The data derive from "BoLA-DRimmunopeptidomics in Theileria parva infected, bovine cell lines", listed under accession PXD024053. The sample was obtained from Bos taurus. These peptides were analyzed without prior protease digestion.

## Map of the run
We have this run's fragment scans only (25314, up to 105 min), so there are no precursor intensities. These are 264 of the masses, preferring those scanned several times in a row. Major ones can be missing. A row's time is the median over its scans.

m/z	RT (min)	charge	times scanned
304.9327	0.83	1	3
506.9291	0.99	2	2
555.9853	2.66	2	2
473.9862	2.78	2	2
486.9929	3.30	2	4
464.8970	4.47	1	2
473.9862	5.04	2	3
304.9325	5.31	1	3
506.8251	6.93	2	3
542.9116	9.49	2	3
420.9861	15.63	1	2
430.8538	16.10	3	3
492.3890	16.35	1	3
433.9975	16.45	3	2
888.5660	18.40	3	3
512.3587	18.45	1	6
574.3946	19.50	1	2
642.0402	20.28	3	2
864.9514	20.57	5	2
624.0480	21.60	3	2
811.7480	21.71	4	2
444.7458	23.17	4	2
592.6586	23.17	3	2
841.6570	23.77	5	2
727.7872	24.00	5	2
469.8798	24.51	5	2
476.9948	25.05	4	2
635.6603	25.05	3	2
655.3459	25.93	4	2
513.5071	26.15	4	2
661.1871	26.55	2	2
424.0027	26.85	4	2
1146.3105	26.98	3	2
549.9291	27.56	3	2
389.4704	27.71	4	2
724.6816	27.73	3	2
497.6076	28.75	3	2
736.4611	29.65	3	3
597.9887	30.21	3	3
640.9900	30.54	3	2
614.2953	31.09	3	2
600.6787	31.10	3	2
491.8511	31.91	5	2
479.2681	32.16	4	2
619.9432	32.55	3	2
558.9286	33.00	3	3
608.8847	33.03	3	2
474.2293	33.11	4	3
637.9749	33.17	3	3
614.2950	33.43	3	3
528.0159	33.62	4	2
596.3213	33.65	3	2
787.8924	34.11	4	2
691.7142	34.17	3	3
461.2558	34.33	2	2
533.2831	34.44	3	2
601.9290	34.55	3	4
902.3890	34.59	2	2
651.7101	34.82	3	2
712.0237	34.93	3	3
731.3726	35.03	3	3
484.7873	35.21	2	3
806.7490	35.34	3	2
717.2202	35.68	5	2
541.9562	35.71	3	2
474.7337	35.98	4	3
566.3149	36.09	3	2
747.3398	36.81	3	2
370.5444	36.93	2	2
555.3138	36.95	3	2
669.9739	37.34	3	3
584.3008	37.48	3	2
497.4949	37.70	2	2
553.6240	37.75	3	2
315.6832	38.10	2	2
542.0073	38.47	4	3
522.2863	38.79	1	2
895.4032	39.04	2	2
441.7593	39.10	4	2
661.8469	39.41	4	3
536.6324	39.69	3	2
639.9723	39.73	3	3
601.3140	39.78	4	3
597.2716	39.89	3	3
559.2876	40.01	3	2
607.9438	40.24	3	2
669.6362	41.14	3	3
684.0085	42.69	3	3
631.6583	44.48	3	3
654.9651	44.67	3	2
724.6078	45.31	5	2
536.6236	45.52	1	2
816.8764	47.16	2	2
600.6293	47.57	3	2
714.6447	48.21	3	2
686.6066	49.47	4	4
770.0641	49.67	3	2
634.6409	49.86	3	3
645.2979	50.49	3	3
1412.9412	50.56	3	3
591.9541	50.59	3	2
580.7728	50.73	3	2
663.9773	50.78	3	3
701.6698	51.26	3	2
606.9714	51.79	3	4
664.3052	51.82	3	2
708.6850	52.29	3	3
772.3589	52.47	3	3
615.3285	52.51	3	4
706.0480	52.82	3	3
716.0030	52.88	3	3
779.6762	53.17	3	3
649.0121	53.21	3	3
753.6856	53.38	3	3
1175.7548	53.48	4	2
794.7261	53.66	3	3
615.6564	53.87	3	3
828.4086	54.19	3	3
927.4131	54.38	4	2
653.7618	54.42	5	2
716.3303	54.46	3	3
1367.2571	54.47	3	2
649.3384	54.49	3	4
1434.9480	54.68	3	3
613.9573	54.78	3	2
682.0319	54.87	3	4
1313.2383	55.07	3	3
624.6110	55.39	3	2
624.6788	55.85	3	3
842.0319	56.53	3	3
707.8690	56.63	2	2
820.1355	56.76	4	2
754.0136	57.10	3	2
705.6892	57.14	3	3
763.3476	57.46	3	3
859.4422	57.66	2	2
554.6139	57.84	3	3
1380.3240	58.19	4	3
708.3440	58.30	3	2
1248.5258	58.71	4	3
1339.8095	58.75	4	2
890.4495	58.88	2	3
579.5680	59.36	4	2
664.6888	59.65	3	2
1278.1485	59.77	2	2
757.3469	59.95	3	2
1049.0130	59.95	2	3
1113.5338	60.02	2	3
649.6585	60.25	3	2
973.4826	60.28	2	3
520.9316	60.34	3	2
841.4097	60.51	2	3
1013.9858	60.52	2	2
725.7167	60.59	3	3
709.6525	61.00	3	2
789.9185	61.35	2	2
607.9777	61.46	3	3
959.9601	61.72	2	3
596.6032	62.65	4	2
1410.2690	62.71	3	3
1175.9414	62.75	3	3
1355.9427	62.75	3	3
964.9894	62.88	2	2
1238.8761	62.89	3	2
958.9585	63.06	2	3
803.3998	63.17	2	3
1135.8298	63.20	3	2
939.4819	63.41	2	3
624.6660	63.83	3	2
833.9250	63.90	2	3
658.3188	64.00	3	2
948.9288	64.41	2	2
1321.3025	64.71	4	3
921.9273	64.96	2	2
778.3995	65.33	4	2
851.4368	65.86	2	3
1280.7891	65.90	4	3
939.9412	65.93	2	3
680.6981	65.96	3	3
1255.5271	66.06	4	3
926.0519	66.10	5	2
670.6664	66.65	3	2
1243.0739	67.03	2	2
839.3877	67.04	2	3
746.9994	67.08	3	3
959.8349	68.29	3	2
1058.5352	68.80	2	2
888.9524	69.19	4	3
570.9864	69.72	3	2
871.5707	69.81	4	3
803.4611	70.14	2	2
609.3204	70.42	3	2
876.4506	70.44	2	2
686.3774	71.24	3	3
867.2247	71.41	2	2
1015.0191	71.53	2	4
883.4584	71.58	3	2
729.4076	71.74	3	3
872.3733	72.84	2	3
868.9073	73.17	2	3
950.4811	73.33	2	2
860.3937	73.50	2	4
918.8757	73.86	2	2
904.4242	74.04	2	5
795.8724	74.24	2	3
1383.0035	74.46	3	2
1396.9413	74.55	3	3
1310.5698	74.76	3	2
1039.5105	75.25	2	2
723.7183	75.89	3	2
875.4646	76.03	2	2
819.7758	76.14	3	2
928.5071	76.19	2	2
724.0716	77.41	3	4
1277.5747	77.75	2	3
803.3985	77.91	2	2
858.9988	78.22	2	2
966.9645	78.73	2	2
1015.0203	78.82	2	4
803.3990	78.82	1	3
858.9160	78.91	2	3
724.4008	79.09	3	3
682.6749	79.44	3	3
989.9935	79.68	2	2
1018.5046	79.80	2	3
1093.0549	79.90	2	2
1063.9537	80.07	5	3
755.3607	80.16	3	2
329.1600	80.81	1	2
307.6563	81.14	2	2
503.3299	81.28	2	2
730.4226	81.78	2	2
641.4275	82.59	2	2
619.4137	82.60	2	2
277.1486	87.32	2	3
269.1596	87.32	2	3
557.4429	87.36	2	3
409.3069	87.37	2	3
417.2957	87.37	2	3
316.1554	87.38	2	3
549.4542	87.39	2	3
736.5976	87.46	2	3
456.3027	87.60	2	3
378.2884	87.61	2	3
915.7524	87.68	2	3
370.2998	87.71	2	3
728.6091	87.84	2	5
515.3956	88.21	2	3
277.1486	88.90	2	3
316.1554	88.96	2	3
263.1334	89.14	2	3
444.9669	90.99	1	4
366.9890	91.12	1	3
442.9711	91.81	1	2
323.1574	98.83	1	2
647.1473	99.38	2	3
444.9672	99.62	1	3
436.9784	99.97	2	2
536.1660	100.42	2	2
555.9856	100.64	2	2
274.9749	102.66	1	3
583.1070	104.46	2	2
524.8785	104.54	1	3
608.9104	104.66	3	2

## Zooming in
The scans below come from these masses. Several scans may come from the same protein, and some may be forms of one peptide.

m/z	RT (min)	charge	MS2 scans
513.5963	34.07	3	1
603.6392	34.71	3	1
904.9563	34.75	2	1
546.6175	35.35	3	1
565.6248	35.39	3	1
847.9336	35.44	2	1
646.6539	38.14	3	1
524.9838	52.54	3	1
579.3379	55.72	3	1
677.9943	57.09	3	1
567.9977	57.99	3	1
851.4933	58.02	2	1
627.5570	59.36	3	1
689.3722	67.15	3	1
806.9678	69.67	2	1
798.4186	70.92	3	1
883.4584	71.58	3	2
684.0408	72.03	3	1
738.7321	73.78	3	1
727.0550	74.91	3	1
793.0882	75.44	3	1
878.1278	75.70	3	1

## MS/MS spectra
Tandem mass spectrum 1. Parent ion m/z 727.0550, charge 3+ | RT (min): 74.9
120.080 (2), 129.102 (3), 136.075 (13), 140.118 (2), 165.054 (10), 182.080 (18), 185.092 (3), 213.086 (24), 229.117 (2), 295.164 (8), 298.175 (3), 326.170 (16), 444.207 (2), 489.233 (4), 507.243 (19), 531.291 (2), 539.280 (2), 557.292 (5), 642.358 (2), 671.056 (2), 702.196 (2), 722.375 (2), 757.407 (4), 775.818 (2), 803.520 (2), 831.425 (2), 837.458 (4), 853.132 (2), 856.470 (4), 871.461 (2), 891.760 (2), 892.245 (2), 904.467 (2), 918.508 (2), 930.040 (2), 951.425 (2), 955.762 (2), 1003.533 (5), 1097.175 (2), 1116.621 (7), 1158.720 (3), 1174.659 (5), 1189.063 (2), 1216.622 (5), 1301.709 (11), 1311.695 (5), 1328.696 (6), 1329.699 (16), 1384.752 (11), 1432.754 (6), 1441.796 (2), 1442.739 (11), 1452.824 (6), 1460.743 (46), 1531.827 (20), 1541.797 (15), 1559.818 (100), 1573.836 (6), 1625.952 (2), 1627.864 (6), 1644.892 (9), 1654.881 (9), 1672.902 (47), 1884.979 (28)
Candidate sequences: {"EADKIFLERNIMVIPDLY": "99%"}
From: Glutamate dehydrogenase 1, mitochondrial (GLUD1, P00366)
Peaks accounted for: 182.080 = y1; 295.164 = y2; 507.243 = y4; 444.207 = b4; 557.292 = b5; 1216.622 = b10; 1329.699 = b11; 1460.743 = b12; 1559.818 = b13; 1672.902 = b14; 1884.979 = b16; 489.233 = y4-18; 539.280 = b5-18; 1311.695 = b11-18; 1442.739 = b12-18; 1541.797 = b13-18; 1654.881 = b14-18; 1301.709 = a11; 1432.754 = a12; 1531.827 = a13; 185.092 = internal-PD-28; 213.086 = internal-PD; 229.117 = internal-DL; 326.170 = internal-IPD; 120.080 = immonium F; 136.075 = immonium Y

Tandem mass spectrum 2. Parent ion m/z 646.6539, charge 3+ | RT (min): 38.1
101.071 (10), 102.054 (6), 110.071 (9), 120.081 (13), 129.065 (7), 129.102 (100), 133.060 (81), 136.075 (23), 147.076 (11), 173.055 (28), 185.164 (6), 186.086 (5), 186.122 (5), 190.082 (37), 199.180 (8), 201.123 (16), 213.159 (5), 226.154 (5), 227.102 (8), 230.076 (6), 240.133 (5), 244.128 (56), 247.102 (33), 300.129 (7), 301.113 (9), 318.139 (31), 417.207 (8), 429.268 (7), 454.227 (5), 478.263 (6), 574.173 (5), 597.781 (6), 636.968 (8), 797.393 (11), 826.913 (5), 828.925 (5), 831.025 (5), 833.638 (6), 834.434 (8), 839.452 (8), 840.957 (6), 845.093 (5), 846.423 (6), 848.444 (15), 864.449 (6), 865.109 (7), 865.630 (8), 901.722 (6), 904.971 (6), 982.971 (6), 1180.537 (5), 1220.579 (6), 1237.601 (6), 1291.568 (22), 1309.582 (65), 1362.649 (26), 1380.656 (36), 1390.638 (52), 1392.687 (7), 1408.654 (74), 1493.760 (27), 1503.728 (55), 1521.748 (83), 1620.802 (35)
Candidate sequences: {"EVKDTYKQDSDVLVAGGN": "99%"}
From: Reticulon (RTN4, F1N405)
Peaks accounted for: 133.060 = y1; 190.082 = y2; 247.102 = y3; 318.139 = y4; 417.207 = y5; 864.449 = b7; 597.781 = b10^2; 1309.582 = b11; 1408.654 = b12; 1521.748 = b13; 1620.802 = b14; 846.423 = b15^2; 173.055 = y2-17; 230.076 = y3-17; 300.129 = y4-18; 301.113 = y4-17; 454.227 = b4-18; 1291.568 = b11-18; 1390.638 = b12-18; 1503.728 = b13-18; 102.054 = a1; 201.123 = a2; 1380.656 = a12; 129.065 = internal-AG; 185.164 = internal-VL-28; 186.086 = internal-AGG; 213.159 = internal-VL; 244.128 = internal-KD; 101.071 = immonium Q; 136.075 = immonium Y

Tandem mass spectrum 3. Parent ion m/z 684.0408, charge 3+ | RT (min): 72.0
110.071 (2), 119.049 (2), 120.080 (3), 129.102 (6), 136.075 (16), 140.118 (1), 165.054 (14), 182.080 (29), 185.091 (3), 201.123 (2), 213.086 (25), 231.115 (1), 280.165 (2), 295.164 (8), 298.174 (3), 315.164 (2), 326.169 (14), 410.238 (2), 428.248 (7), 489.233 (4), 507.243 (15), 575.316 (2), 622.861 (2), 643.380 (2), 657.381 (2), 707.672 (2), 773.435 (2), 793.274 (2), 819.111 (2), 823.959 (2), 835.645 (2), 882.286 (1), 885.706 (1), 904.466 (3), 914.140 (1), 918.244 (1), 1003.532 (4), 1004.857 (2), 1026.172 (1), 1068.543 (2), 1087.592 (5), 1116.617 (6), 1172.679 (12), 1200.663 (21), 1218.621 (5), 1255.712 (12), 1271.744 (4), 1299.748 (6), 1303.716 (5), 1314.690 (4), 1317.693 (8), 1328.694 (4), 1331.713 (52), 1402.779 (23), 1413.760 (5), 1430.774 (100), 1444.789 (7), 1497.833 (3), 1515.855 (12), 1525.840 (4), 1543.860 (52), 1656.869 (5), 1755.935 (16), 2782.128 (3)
Compared with scan 1, this peptide measures about 129.04 Da lighter. The peaks in common include scan 1's y1, y2 and y4. Moved by the same mass: scan 1's b4 to 315.164 (b3 here), b5 to 428.248 (b4 here), b10 to 1087.592 (b9 here), b11 to 1200.663 (b10 here), b12 to 1331.713 (b11 here).
Candidate sequences: {"ADKIFLERNIMVIPDLY": "99%"}
From: Glutamate dehydrogenase 1, mitochondrial (GLUD1, P00366)
Peaks accounted for: 182.080 = y1; 295.164 = y2; 507.243 = y4; 315.164 = b3; 428.248 = b4; 575.316 = b5; 1087.592 = b9; 1200.663 = b10; 1331.713 = b11; 1430.774 = b12; 1543.860 = b13; 1755.935 = b15; 489.233 = y4-18; 410.238 = b4-18; 1314.690 = b11-17; 1413.760 = b12-17; 1525.840 = b13-18; 1172.679 = a10; 1303.716 = a11; 1402.779 = a12; 185.091 = internal-PD-28; 213.086 = internal-PD; 231.115 = internal-MV; 326.169 = internal-IPD; 120.080 = immonium F; 136.075 = immonium Y

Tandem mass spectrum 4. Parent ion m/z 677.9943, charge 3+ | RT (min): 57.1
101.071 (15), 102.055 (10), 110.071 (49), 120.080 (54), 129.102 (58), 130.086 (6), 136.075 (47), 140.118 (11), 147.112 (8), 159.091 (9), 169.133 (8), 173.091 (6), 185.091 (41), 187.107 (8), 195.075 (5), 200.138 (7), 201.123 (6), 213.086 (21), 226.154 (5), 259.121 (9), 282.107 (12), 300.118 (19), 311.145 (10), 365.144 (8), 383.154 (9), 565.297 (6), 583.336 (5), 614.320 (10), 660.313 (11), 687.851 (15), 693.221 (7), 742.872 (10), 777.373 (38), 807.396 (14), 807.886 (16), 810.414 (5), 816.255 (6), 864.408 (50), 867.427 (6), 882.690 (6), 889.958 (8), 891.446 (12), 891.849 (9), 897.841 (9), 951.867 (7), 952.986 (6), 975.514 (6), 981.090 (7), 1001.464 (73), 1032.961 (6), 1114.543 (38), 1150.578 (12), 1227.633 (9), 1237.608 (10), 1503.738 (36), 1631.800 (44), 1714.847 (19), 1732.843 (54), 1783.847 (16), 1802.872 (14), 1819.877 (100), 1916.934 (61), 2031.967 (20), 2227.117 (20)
Candidate sequences: {"DPSTQEFIIHSPDFEAAK": "99%"}
From: Acyl-coenzyme A oxidase (ACOX3, A0AAA9SE78)
Peaks accounted for: 147.112 = y1; 565.297 = y5; 777.373 = y7; 864.408 = y8; 1001.464 = y9; 1114.543 = y10; 1227.633 = y11; 614.320 = y11^2; 687.851 = y12^2; 1503.738 = y13; 1631.800 = y14; 1732.843 = y15; 1819.877 = y16; 1916.934 = y17; 213.086 = b2; 300.118 = b3; 129.102 = y1-18; 130.086 = y1-17; 200.138 = y2-18; 201.123 = y2-17; 807.396 = y14-18^2; 1714.847 = y15-18; 1802.872 = y16-17; 195.075 = b2-18; 282.107 = b3-18; 383.154 = b4-18; 185.091 = a2; 2031.967 = prec; 101.071 = immonium Q; 102.055 = immonium E; 110.071 = immonium H; 120.080 = immonium F

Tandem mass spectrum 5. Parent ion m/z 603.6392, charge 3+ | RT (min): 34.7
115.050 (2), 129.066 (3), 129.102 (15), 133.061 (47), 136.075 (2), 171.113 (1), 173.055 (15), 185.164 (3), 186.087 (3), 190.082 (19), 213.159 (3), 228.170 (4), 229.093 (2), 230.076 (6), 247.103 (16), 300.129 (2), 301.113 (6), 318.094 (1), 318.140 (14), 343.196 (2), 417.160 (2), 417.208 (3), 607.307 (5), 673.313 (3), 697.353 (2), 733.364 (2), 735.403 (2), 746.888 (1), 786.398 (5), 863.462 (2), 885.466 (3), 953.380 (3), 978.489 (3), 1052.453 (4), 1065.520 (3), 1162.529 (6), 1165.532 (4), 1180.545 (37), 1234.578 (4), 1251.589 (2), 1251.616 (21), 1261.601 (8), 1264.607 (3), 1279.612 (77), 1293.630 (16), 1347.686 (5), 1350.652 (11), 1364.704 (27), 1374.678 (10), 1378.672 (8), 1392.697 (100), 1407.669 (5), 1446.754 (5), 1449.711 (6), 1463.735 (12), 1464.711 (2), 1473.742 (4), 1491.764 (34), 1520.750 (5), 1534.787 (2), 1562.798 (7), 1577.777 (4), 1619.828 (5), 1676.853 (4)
Against scan 2, the neutral mass is about 129.04 Da lighter. The peaks in common include that scan's y1, y2, y3, y4 and y5. Moved by the same mass: scan 2's b7 to 735.403 (b6 here), b11 to 1180.545 (b10 here), b12 to 1279.612 (b11 here), b13 to 1392.697 (b12 here), b14 to 1491.764 (b13 here).
Candidate sequences: {"VKDTYKQDSDVLVAGGN": "98%"}
From: Reticulon (RTN4, F1N405)
Peaks accounted for: 133.061 = y1; 190.082 = y2; 247.103 = y3; 318.140 = y4; 417.208 = y5; 228.170 = b2; 343.196 = b3; 607.307 = b5; 735.403 = b6; 863.462 = b7; 978.489 = b8; 1065.520 = b9; 1180.545 = b10; 1279.612 = b11; 1392.697 = b12; 1491.764 = b13; 1562.798 = b14; 1619.828 = b15; 1676.853 = b16; 115.050 = y1-18; 173.055 = y2-17; 229.093 = y3-18; 230.076 = y3-17; 300.129 = y4-18; 301.113 = y4-17; 1162.529 = b10-18; 1261.601 = b11-18; 1374.678 = b12-18; 1473.742 = b13-18; 1251.616 = a11; 1364.704 = a12; 129.066 = internal-AG; 171.113 = internal-VA; 185.164 = internal-VL-28; 186.087 = internal-AGG; 213.159 = internal-VL; 318.094 = internal-DSD; 417.160 = internal-DSDV; 136.075 = immonium Y

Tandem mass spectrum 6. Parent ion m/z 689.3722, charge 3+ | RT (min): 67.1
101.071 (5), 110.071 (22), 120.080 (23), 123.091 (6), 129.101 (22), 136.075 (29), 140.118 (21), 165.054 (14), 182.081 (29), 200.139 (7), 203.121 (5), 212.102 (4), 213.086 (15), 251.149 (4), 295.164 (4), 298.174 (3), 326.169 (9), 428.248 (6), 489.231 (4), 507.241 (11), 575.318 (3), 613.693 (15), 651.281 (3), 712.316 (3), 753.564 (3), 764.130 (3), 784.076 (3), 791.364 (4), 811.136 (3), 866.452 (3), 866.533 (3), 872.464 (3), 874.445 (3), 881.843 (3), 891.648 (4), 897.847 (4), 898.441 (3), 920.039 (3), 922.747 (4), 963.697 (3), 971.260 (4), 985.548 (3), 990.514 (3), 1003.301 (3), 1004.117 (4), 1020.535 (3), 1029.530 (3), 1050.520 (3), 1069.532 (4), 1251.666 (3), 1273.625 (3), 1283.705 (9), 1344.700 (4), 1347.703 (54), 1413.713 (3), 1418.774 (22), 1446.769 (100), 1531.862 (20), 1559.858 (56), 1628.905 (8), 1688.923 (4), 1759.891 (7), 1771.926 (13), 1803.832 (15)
Against scan 3, the neutral mass is about 15.99 Da heavier. The peaks in common include scan 3's b4, b5, y1, y2 and y4. Moved by the same mass: that scan's b11 to 1347.703, b12 to 1446.769, b13 to 1559.858, b15 to 1771.926.
Candidate sequences: {"ADKIFLERNIM(+15.99)VIPDLY": "90%"}
From: Glutamate dehydrogenase 1, mitochondrial (GLUD1, P00366)
Peaks accounted for: 182.081 = y1; 295.164 = y2; 507.241 = y4; 428.248 = b4; 575.318 = b5; 1347.703 = b11; 1446.769 = b12; 1559.858 = b13; 1771.926 = b15; 489.231 = y4-18; 1283.705 = b11-64; 1418.774 = a12; 1531.862 = a13; 213.086 = internal-PD; 326.169 = internal-IPD; 120.080 = immonium F; 136.075 = immonium Y

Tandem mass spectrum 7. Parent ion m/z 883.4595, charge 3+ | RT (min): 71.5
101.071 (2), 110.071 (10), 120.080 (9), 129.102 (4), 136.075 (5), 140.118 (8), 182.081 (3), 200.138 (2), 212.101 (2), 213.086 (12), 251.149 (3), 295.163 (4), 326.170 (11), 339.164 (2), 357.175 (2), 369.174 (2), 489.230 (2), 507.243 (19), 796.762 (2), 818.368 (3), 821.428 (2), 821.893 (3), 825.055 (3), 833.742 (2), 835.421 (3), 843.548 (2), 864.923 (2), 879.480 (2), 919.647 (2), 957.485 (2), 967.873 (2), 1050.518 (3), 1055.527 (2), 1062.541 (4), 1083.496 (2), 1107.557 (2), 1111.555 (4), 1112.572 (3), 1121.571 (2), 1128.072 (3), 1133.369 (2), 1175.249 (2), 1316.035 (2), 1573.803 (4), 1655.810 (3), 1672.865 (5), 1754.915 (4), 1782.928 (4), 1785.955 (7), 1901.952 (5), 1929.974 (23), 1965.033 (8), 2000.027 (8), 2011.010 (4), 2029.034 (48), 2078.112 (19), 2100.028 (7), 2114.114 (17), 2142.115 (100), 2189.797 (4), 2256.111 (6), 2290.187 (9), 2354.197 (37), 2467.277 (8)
Against scan 6, this peptide measures about 582.26 Da heavier. Shared peaks include scan 6's y1, y2 and y4. Moved by the same mass: scan 6's b11 to 1929.974 (b17 here), b12 to 2029.034 (b18 here), b13 to 2142.115 (b19 here), b15 to 2354.197 (b21 here).
Candidate sequences: {"GPTTPEADKIFLERNIM(+15.99)VIPDLY": "90%"}
From: Glutamate dehydrogenase 1, mitochondrial (GLUD1, P00366)
Peaks accounted for: 182.081 = y1; 295.163 = y2; 507.243 = y4; 357.175 = b4; 835.421 = b15^2; 1782.928 = b16; 1929.974 = b17; 2029.034 = b18; 2142.115 = b19; 2354.197 = b21; 2467.277 = b22; 489.230 = y4-18; 339.164 = b4-18; 1965.033 = b18-64; 2011.010 = b18-18; 2078.112 = b19-64; 2290.187 = b21-64; 2114.114 = a19; 213.086 = internal-PD; 326.170 = internal-IPD; 120.080 = immonium F; 136.075 = immonium Y

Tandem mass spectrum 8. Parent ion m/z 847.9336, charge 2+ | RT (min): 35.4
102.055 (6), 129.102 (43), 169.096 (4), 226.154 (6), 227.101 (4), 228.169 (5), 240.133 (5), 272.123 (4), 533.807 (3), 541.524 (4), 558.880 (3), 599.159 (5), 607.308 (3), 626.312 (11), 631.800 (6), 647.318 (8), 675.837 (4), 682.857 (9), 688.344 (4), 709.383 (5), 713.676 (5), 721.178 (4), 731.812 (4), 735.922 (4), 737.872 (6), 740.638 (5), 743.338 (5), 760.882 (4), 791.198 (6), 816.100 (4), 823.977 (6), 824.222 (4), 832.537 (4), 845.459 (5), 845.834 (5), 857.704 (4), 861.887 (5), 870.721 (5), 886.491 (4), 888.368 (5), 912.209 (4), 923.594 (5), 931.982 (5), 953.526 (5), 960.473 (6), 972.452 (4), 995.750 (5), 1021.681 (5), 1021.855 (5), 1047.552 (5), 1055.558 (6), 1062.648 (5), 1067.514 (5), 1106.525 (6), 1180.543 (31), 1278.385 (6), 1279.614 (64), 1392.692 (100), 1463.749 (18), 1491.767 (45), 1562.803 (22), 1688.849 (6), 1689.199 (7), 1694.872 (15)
Against scan 5, this peptide measures about 114.04 Da lighter. Recurring here: that scan's b2, b5, b10, b11, b12, b13 and b14.
Candidate sequences: {"VKDTYKQDSDVLVAGG": "98%"}
From: Reticulon (RTN4, F1N405)
Peaks accounted for: 960.473 = y10; 626.312 = y12^2; 228.169 = b2; 607.308 = b5; 1180.543 = b10; 1279.614 = b11; 1392.692 = b12; 1491.767 = b13; 1562.803 = b14; 845.459 = b7-18; 631.800 = b11-17^2; 688.344 = b12-17^2; 737.872 = b13-17^2

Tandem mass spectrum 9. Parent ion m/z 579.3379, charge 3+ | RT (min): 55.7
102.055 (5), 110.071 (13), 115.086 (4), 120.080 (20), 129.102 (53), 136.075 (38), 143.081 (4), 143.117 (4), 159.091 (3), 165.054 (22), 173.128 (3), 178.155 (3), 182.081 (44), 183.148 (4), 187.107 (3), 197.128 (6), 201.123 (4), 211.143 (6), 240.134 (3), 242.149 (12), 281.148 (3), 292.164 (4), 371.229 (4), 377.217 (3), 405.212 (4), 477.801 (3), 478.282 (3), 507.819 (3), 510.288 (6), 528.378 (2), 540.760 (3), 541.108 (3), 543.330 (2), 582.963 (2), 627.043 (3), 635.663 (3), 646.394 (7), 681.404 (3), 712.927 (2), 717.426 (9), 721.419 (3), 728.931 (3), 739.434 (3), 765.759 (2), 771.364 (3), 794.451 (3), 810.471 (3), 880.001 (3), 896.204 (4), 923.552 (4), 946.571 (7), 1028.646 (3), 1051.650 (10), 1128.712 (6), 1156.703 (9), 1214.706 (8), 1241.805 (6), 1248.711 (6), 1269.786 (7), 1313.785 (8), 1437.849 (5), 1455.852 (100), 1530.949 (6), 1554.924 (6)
Candidate sequences: {"AAVYKLAKTPLIADVY": "99%"}
From: N-acylethanolamine-hydrolyzing acid amidase (NAAA, A0AAA9TFI7)
Peaks accounted for: 182.081 = y1; 281.148 = y2; 510.288 = y9^2; 143.081 = b2; 242.149 = b3; 405.212 = b4; 646.394 = b6; 717.426 = b7; 946.571 = b9; 1156.703 = b11; 1269.786 = b12; 1455.852 = b14; 1554.924 = b15; 1313.785 = y12-18; 1437.849 = b14-18; 115.086 = a2; 377.217 = a4; 1128.712 = a11; 183.148 = internal-PL-28; 211.143 = internal-PL; 292.164 = internal-YK; 136.075 = immonium Y

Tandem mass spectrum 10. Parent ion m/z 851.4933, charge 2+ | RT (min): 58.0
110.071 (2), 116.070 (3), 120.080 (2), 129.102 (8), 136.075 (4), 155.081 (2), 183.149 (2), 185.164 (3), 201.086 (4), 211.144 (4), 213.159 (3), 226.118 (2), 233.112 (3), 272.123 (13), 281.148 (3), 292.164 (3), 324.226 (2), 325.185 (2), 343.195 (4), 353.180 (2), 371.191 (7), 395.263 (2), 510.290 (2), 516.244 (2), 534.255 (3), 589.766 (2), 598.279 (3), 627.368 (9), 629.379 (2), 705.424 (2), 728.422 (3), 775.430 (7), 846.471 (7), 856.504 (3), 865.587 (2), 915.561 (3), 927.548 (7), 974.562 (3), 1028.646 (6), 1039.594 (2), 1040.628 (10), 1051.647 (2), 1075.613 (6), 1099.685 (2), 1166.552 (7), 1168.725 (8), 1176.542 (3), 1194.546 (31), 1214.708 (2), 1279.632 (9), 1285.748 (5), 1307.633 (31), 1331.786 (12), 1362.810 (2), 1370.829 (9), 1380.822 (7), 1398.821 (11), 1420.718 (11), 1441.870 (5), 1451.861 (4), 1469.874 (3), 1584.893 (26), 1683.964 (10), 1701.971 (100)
Candidate sequences: {"EAAVYKLAKTPLIADV": "99%"}
From: N-acylethanolamine-hydrolyzing acid amidase (NAAA, A0AAA9TFI7)
Peaks accounted for: 233.112 = y2; 627.368 = y6; 728.422 = y7; 856.504 = y8; 927.548 = y9; 1040.628 = y10; 1168.725 = y11; 1331.786 = y12; 201.086 = b2; 272.123 = b3; 371.191 = b4; 534.255 = b5; 775.430 = b7; 846.471 = b8; 974.562 = b9; 1075.613 = b10; 1285.748 = b12; 1398.821 = b13; 1469.874 = b14; 1584.893 = b15; 353.180 = b4-18; 516.244 = b5-18; 1380.822 = b13-18; 1451.861 = b14-18; 343.195 = a4; 1370.829 = a13; 1441.870 = a14; 1701.971 = prec; 324.226 = internal-PLI; 395.263 = internal-PLIA; 510.290 = internal-PLIAD; 136.075 = immonium Y

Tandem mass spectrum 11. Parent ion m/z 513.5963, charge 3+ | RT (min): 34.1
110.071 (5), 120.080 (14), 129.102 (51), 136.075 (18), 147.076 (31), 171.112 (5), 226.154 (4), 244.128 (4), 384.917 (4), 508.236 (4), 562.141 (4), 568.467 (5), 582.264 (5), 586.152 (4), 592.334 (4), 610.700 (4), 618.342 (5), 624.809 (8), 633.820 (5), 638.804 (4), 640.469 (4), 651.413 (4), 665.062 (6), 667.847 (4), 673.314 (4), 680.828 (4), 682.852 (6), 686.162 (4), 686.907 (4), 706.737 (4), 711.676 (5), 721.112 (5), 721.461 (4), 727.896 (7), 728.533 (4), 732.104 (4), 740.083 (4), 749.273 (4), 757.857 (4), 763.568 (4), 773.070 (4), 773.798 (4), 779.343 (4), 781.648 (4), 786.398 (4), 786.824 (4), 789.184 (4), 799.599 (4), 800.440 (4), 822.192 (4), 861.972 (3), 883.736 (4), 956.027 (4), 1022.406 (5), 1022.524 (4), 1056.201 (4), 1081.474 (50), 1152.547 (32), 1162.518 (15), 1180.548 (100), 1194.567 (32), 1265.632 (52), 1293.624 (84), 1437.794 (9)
Candidate sequences: {"KDTYKQDSDVLVAG": "90%"}
From: Reticulon (RTN4, F1N405)
Peaks accounted for: 147.076 = y2; 244.128 = b2; 508.236 = b4; 1081.474 = b9; 1180.548 = b10; 1293.624 = b11; 582.264 = b10-17^2; 638.804 = b11-17^2; 1152.547 = a10; 1265.632 = a11; 171.112 = internal-VA; 136.075 = immonium Y

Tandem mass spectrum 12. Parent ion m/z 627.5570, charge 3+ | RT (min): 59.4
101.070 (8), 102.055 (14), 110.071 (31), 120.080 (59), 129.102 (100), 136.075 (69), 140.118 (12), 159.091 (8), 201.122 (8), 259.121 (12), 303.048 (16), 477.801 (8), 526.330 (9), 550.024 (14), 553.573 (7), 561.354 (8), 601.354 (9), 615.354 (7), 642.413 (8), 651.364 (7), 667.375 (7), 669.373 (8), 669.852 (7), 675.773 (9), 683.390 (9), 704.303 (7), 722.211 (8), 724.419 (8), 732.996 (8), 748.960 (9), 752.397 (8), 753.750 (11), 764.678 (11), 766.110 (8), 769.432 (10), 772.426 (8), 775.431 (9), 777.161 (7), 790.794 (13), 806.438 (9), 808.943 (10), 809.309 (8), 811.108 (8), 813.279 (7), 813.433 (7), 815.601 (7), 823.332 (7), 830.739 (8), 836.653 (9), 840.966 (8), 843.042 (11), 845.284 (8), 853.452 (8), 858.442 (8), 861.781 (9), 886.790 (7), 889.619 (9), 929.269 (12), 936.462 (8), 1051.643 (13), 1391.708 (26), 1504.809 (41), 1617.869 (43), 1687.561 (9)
Candidate sequences: no reliable match

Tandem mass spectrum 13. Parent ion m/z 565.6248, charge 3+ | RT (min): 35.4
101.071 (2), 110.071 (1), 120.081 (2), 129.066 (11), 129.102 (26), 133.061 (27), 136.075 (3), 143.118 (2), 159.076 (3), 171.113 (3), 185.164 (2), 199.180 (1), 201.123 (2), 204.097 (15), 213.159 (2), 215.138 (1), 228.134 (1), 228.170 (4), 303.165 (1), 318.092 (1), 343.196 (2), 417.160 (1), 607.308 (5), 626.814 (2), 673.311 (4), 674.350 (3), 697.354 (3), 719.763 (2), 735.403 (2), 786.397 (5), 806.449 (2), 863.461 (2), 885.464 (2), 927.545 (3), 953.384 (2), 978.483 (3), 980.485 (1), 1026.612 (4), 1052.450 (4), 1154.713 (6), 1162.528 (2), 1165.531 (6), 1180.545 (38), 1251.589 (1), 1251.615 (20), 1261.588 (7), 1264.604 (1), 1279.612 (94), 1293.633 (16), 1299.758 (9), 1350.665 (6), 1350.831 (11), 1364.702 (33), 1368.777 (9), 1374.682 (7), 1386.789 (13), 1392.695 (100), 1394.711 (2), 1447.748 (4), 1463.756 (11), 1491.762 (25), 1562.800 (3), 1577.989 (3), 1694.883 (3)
The same neutral mass as scan 8, in a different charge state and at about the same time. Recurring here: scan 8's b2, b5, b10, b11, b12, b13 and b14.
Candidate sequences: {"VKDTYKQDSDVLVAGG": "98%"}
From: Reticulon (RTN4, F1N405)
Peaks accounted for: 133.061 = y2; 204.097 = y3; 303.165 = y4; 1251.615 = y12; 228.170 = b2; 343.196 = b3; 607.308 = b5; 735.403 = b6; 863.461 = b7; 978.483 = b8; 1180.545 = b10; 1279.612 = b11; 1392.695 = b12; 1491.762 = b13; 1562.800 = b14; 1162.528 = b10-18; 1374.682 = b12-18; 1364.702 = a12; 129.066 = internal-AG; 143.118 = internal-VA-28; 171.113 = internal-VA; 185.164 = internal-VL-28; 213.159 = internal-VL; 228.134 = internal-VAG; 318.092 = internal-DSD; 417.160 = internal-DSDV; 101.071 = immonium Q; 136.075 = immonium Y

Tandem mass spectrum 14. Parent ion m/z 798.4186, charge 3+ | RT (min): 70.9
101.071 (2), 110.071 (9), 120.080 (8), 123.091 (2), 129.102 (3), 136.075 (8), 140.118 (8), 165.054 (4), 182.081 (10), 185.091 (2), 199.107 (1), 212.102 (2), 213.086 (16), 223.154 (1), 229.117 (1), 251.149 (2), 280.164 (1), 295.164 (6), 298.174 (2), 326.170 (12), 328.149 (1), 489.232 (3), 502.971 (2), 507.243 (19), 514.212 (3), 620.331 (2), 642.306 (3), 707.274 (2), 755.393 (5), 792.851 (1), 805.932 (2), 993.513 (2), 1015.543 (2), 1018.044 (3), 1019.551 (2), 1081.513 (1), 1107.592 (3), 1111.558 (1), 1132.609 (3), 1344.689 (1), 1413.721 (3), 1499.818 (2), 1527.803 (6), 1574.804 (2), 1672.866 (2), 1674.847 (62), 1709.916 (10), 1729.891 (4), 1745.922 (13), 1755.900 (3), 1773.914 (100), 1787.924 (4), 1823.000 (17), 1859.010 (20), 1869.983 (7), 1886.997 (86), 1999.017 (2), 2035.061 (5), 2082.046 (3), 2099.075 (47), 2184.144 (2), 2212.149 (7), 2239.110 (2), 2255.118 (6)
Compared with scan 7, this peptide measures about 255.12 Da lighter. Shared peaks include that scan's y1, y2 and y4. Moved by the same mass: scan 7's b16 to 1527.803 (b13 here), b17 to 1674.847 (b14 here), b18 to 1773.914 (b15 here), b19 to 1886.997 (b16 here), b21 to 2099.075 (b18 here).
Candidate sequences: {"TPEADKIFLERNIM(+15.99)VIPDLY": "99%"}
From: Glutamate dehydrogenase 1, mitochondrial (GLUD1, P00366)
Peaks accounted for: 182.081 = y1; 295.164 = y2; 507.243 = y4; 620.331 = y5; 199.107 = b2; 328.149 = b3; 514.212 = b5; 642.306 = b6; 755.393 = b7; 1015.543 = b9; 1527.803 = b13; 1674.847 = b14; 1773.914 = b15; 1886.997 = b16; 2099.075 = b18; 2212.149 = b19; 489.232 = y4-18; 1709.916 = b15-64; 1755.900 = b15-18; 1823.000 = b16-64; 1869.983 = b16-17; 2082.046 = b18-17; 1499.818 = a13; 1745.922 = a15; 1859.010 = a16; 185.091 = internal-PD-28; 213.086 = internal-PD; 229.117 = internal-DL; 326.170 = internal-IPD; 120.080 = immonium F; 136.075 = immonium Y

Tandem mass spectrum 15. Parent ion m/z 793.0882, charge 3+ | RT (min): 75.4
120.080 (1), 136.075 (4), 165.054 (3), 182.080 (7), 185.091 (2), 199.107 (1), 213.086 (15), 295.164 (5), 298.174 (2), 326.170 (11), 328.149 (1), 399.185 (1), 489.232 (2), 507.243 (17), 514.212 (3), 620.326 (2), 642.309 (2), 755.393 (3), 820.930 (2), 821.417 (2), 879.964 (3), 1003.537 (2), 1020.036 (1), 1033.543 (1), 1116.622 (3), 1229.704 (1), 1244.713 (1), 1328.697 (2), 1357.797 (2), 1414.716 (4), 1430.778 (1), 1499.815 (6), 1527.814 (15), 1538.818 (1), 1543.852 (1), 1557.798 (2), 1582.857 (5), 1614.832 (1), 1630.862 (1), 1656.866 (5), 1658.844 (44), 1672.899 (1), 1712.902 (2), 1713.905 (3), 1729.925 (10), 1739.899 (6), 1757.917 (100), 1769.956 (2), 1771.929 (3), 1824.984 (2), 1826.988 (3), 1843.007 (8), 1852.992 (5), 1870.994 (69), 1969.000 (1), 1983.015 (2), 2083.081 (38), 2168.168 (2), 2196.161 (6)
Against scan 14, the neutral mass is about 15.99 Da lighter. Recurring here: that scan's b5, b6, b7, b13, y1, y2, y4 and y5. Moved by the same mass: that scan's b14 to 1658.844, b15 to 1757.917, b16 to 1870.994, b18 to 2083.081, b19 to 2196.161.
Candidate sequences: {"TPEADKIFLERNIMVIPDLY": "99%"}
From: Glutamate dehydrogenase 1, mitochondrial (GLUD1, P00366)
Peaks accounted for: 182.080 = y1; 295.164 = y2; 507.243 = y4; 620.326 = y5; 199.107 = b2; 328.149 = b3; 399.185 = b4; 514.212 = b5; 642.309 = b6; 755.393 = b7; 1414.716 = b12; 1527.814 = b13; 1658.844 = b14; 1757.917 = b15; 1870.994 = b16; 2083.081 = b18; 2196.161 = b19; 489.232 = y4-18; 820.930 = b14-18^2; 821.417 = b14-17^2; 1739.899 = b15-18; 1852.992 = b16-18; 1499.815 = a13; 1630.862 = a14; 1729.925 = a15; 1843.007 = a16; 2168.168 = a19; 185.091 = internal-PD-28; 213.086 = internal-PD; 326.170 = internal-IPD; 120.080 = immonium F; 136.075 = immonium Y

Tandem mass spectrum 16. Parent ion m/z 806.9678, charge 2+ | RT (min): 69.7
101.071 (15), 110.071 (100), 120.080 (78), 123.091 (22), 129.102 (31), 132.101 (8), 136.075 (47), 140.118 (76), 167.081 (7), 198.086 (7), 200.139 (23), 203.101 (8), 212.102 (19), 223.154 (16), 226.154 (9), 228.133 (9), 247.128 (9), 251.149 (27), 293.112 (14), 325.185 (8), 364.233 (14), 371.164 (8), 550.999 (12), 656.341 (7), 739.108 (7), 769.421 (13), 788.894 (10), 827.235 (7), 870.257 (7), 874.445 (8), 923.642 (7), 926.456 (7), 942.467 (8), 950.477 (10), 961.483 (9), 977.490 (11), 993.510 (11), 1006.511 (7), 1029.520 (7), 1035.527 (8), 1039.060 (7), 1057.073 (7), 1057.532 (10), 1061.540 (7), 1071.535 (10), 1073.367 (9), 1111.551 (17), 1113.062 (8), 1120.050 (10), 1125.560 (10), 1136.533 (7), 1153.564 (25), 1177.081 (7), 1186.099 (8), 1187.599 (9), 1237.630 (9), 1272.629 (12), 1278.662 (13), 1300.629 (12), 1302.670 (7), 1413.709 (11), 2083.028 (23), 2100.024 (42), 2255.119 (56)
Candidate sequences: unassigned

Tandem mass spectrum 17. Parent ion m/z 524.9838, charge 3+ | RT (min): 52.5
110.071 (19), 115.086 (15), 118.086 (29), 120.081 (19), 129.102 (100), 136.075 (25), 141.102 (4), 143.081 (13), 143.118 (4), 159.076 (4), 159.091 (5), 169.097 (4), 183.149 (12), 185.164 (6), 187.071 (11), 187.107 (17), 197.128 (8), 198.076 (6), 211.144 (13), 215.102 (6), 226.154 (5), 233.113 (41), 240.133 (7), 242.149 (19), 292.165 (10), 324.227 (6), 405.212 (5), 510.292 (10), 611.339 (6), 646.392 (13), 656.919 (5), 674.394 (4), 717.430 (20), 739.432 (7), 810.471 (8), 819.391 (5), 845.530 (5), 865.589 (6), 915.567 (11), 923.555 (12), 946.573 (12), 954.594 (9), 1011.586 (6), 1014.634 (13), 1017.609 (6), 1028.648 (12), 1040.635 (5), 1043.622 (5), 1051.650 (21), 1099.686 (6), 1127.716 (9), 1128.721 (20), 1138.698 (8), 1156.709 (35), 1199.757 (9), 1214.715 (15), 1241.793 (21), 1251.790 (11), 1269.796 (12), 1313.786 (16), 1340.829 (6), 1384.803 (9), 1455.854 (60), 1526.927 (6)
Against scan 10, the neutral mass is about 129.04 Da lighter. The peaks in common include scan 10's y2 and y10. Shifted by that mass: that scan's b3 to 143.081 (b2 here), b4 to 242.149 (b3 here), b5 to 405.212 (b4 here), b7 to 646.392 (b6 here), b8 to 717.430 (b7 here).
Candidate sequences: {"AAVYKLAKTPLIADV": "99%"}
From: N-acylethanolamine-hydrolyzing acid amidase (NAAA, A0AAA9TFI7)
Peaks accounted for: 118.086 = y1; 233.113 = y2; 1040.635 = y10; 143.081 = b2; 242.149 = b3; 405.212 = b4; 646.392 = b6; 717.430 = b7; 845.530 = b8; 946.573 = b9; 1043.622 = b10; 1156.709 = b11; 1269.796 = b12; 1340.829 = b13; 1455.854 = b14; 215.102 = y2-18; 1313.786 = y12-18; 1138.698 = b11-18; 1251.790 = b12-18; 115.086 = a2; 1128.721 = a11; 1241.793 = a12; 159.076 = internal-AD-28; 183.149 = internal-PL-28; 187.071 = internal-AD; 211.144 = internal-PL; 292.165 = internal-YK; 324.227 = internal-PLI; 510.292 = internal-PLIAD; 136.075 = immonium Y

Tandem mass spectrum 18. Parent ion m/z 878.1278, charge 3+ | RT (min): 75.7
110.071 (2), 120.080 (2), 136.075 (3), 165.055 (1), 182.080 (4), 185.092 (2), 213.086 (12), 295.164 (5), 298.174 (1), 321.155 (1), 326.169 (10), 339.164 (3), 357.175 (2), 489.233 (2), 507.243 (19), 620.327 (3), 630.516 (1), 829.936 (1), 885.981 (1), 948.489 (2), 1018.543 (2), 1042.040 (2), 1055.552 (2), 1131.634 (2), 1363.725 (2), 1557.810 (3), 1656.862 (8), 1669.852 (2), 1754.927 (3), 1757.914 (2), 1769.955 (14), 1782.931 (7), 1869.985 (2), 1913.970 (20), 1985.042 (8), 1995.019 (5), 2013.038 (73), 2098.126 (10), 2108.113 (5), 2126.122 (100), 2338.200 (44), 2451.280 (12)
Relative to scan 7, the neutral mass is about 16.00 Da lighter. Recurring here: scan 7's b4, b16, y1, y2 and y4. Shifted by that mass: scan 7's b17 to 1913.970, b18 to 2013.038, b19 to 2126.122, b21 to 2338.200, b22 to 2451.280.
Candidate sequences: {"GPTTPEADKIFLERNIMVIPDLY": "90%"}
From: Glutamate dehydrogenase 1, mitochondrial (GLUD1, P00366)
Peaks accounted for: 182.080 = y1; 295.164 = y2; 507.243 = y4; 620.327 = y5; 357.175 = b4; 1669.852 = b15; 1782.931 = b16; 1913.970 = b17; 2013.038 = b18; 2126.122 = b19; 2338.200 = b21; 2451.280 = b22; 489.233 = y4-18; 339.164 = b4-18; 948.489 = b17-18^2; 1995.019 = b18-18; 2108.113 = b19-18; 1754.927 = a16; 1985.042 = a18; 2098.126 = a19; 185.092 = internal-PD-28; 213.086 = internal-PD; 326.169 = internal-IPD; 120.080 = immonium F; 136.075 = immonium Y

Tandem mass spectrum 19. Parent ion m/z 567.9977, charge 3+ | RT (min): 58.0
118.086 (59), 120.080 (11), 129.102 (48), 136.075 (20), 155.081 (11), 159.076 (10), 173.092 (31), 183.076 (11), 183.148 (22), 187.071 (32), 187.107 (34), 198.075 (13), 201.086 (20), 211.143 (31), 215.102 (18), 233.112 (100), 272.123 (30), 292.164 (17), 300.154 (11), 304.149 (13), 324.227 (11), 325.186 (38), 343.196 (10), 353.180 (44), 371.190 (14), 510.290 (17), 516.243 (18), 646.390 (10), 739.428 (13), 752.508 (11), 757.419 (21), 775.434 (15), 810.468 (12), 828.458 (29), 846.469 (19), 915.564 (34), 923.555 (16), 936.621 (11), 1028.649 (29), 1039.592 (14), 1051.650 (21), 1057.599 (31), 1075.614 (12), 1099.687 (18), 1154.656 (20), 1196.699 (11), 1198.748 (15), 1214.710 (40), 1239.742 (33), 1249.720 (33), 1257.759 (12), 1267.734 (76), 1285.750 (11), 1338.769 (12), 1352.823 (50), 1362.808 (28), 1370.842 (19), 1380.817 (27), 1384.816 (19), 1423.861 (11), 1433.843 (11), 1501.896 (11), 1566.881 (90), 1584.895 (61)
Same neutral mass as scan 10, in a different charge state and at about the same time. The peaks in common include that scan's b3, b4, b7, b8, b10, b12, b15 and y2.
Candidate sequences: {"EAAVYKLAKTPLIADV": "99%"}
From: N-acylethanolamine-hydrolyzing acid amidase (NAAA, A0AAA9TFI7)
Peaks accounted for: 118.086 = y1; 233.112 = y2; 304.149 = y3; 1501.896 = y14; 201.086 = b2; 272.123 = b3; 371.190 = b4; 775.434 = b7; 846.469 = b8; 1075.614 = b10; 1285.750 = b12; 1584.895 = b15; 215.102 = y2-18; 183.076 = b2-18; 353.180 = b4-18; 516.243 = b5-18; 757.419 = b7-18; 828.458 = b8-18; 1057.599 = b10-18; 1154.656 = b11-18; 1267.734 = b12-18; 1380.817 = b13-18; 1566.881 = b15-18; 173.092 = a2; 343.196 = a4; 1257.759 = a12; 159.076 = internal-AD-28; 183.148 = internal-PL-28; 187.071 = internal-AD; 211.143 = internal-PL; 292.164 = internal-YK; 300.154 = internal-IAD; 324.227 = internal-PLI; 510.290 = internal-PLIAD; 136.075 = immonium Y

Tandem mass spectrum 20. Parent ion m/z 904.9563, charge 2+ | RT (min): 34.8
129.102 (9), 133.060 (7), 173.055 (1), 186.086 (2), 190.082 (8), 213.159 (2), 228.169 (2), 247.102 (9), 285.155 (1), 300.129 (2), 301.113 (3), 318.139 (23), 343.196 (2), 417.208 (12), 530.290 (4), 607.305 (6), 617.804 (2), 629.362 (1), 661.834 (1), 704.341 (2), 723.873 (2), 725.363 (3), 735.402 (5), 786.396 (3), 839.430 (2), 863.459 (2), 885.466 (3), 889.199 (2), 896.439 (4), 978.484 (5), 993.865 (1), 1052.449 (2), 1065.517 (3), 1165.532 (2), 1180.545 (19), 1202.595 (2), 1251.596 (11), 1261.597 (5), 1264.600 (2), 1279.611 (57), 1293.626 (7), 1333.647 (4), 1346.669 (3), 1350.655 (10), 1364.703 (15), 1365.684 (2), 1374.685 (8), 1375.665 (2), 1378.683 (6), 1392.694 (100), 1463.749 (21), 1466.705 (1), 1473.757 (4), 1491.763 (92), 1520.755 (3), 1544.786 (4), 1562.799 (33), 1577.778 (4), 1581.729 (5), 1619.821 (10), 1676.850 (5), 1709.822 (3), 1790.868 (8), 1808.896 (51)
The same neutral mass as scan 5, at another charge and at about the same time. Shared peaks include scan 5's b14, b15, b16, y1, y2, y3, y4 and y5.
Candidate sequences: {"VKDTYKQDSDVLVAGGN": "99%"}
From: Reticulon (RTN4, F1N405)
Peaks accounted for: 133.060 = y1; 190.082 = y2; 247.102 = y3; 318.139 = y4; 417.208 = y5; 530.290 = y6; 629.362 = y7; 1202.595 = y12; 1466.705 = y14; 1581.729 = y15; 1709.822 = y16; 228.169 = b2; 343.196 = b3; 607.305 = b5; 735.402 = b6; 863.459 = b7; 978.484 = b8; 1065.517 = b9; 1180.545 = b10; 1279.611 = b11; 1392.694 = b12; 1491.763 = b13; 1562.799 = b14; 1619.821 = b15; 1676.850 = b16; 173.055 = y2-17; 300.129 = y4-18; 301.113 = y4-17; 1261.597 = b11-18; 1374.685 = b12-18; 1375.665 = b12-17; 1473.757 = b13-18; 1544.786 = b14-18; 1364.703 = a12; 896.439 = prec-17^2; 1808.896 = prec; 186.086 = internal-AGG; 213.159 = internal-VL; 285.155 = internal-VAGG

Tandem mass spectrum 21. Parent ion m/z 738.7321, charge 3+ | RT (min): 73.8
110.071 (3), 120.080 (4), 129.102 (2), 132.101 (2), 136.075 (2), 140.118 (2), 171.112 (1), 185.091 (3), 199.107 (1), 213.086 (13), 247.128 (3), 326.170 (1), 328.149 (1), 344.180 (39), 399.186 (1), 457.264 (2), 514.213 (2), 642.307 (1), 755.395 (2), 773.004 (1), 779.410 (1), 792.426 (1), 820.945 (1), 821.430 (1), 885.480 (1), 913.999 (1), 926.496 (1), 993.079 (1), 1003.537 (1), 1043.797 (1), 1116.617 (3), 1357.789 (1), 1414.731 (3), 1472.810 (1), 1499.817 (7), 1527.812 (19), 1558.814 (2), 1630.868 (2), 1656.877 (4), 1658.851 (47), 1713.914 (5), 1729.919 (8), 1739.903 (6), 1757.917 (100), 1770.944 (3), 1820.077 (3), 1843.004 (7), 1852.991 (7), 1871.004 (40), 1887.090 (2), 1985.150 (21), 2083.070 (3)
Against scan 15, the neutral mass is about 163.07 Da lighter. The peaks in common include scan 15's b6, b7, b12, b13, b14, b15, b16 and b18. Shifted by that mass: scan 15's y2 to 132.101 (y1 here), y4 to 344.180 (y3 here), y5 to 457.264 (y4 here).
Candidate sequences: {"TPEADKIFLERNIMVIPDL": "99%"}
From: Glutamate dehydrogenase 1, mitochondrial (GLUD1, P00366)
Peaks accounted for: 132.101 = y1; 247.128 = y2; 344.180 = y3; 457.264 = y4; 199.107 = b2; 328.149 = b3; 399.186 = b4; 514.213 = b5; 642.307 = b6; 755.395 = b7; 1414.731 = b12; 1527.812 = b13; 1658.851 = b14; 1757.917 = b15; 1871.004 = b16; 2083.070 = b18; 326.170 = y3-18; 1739.903 = b15-18; 1852.991 = b16-18; 171.112 = a2; 1499.817 = a13; 1729.919 = a15; 1843.004 = a16; 185.091 = internal-PD-28; 213.086 = internal-PD; 120.080 = immonium F

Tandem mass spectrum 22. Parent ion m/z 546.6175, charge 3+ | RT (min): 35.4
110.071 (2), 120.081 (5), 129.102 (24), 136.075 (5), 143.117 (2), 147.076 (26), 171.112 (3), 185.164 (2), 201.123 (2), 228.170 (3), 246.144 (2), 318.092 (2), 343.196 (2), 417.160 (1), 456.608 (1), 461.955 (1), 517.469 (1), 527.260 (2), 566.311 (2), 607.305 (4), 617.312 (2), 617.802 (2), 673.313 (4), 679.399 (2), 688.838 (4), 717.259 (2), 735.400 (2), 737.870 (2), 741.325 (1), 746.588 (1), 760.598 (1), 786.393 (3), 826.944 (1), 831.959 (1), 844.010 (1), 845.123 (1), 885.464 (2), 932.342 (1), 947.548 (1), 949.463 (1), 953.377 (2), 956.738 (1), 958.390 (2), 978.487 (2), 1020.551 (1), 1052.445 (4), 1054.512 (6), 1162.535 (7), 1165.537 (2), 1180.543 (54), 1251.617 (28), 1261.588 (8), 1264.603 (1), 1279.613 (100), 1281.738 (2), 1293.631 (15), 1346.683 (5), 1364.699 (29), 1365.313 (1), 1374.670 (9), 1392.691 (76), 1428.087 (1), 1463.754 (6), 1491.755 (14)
Against scan 13, the neutral mass is about 57.02 Da lighter. Shared peaks include scan 13's b3, b5, b6, b8, b10, b11, b12 and b13. Shifted by that mass: that scan's y3 to 147.076 (y2 here), y4 to 246.144 (y3 here).
Candidate sequences: {"VKDTYKQDSDVLVAG": "99%"}
From: Reticulon (RTN4, F1N405)
Peaks accounted for: 147.076 = y2; 246.144 = y3; 228.170 = b2; 343.196 = b3; 607.305 = b5; 735.400 = b6; 978.487 = b8; 1180.543 = b10; 1279.613 = b11; 1392.691 = b12; 1491.755 = b13; 1162.535 = b10-18; 1261.588 = b11-18; 1374.670 = b12-18; 737.870 = b13-17^2; 1251.617 = a11; 1364.699 = a12; 143.117 = internal-VA-28; 171.112 = internal-VA; 318.092 = internal-DSD; 417.160 = internal-DSDV; 136.075 = immonium Y

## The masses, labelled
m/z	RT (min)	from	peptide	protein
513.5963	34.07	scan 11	KDTYKQDSDVLVAG	RTN4
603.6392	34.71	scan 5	VKDTYKQDSDVLVAGGN	RTN4
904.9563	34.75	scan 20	VKDTYKQDSDVLVAGGN	RTN4
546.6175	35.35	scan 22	VKDTYKQDSDVLVAG	RTN4
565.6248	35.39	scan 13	VKDTYKQDSDVLVAGG	RTN4
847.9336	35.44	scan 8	VKDTYKQDSDVLVAGG	RTN4
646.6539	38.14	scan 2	EVKDTYKQDSDVLVAGGN	RTN4
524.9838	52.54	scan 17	AAVYKLAKTPLIADV	NAAA
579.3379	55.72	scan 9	AAVYKLAKTPLIADVY	NAAA
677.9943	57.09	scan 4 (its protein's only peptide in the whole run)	DPSTQEFIIHSPDFEAAK	ACOX3 (rests on one peptide)
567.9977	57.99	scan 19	EAAVYKLAKTPLIADV	NAAA
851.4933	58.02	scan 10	EAAVYKLAKTPLIADV	NAAA
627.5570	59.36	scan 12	unknown	-
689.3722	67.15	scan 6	ADKIFLERNIM(+15.99)VIPDLY	GLUD1
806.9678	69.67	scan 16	unknown	-
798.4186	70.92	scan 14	TPEADKIFLERNIM(+15.99)VIPDLY	GLUD1
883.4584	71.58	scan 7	GPTTPEADKIFLERNIM(+15.99)VIPDLY	GLUD1
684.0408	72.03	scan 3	ADKIFLERNIMVIPDLY	GLUD1
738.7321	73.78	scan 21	TPEADKIFLERNIMVIPDL	GLUD1
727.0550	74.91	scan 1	EADKIFLERNIMVIPDLY	GLUD1
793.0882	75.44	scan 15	TPEADKIFLERNIMVIPDLY	GLUD1
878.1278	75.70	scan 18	GPTTPEADKIFLERNIMVIPDLY	GLUD1

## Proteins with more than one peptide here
- Scans 1, 3, 6, 7, 14, 15, 18 and 21: 5 peptides of Glutamate dehydrogenase 1, mitochondrial (GLUD1, P00366). These scans cover residues 407-429 of its 558 residues.
- Scans 2, 5, 8, 11, 13, 20 and 22: 5 peptides of Reticulon (RTN4, F1N405). These scans cover residues 403-420 of its 1230 residues.
- Scans 9, 10, 17 and 19: 3 peptides of N-acylethanolamine-hydrolyzing acid amidase (NAAA, A0AAA9TFI7). These scans cover residues 231-247 of its 359 residues.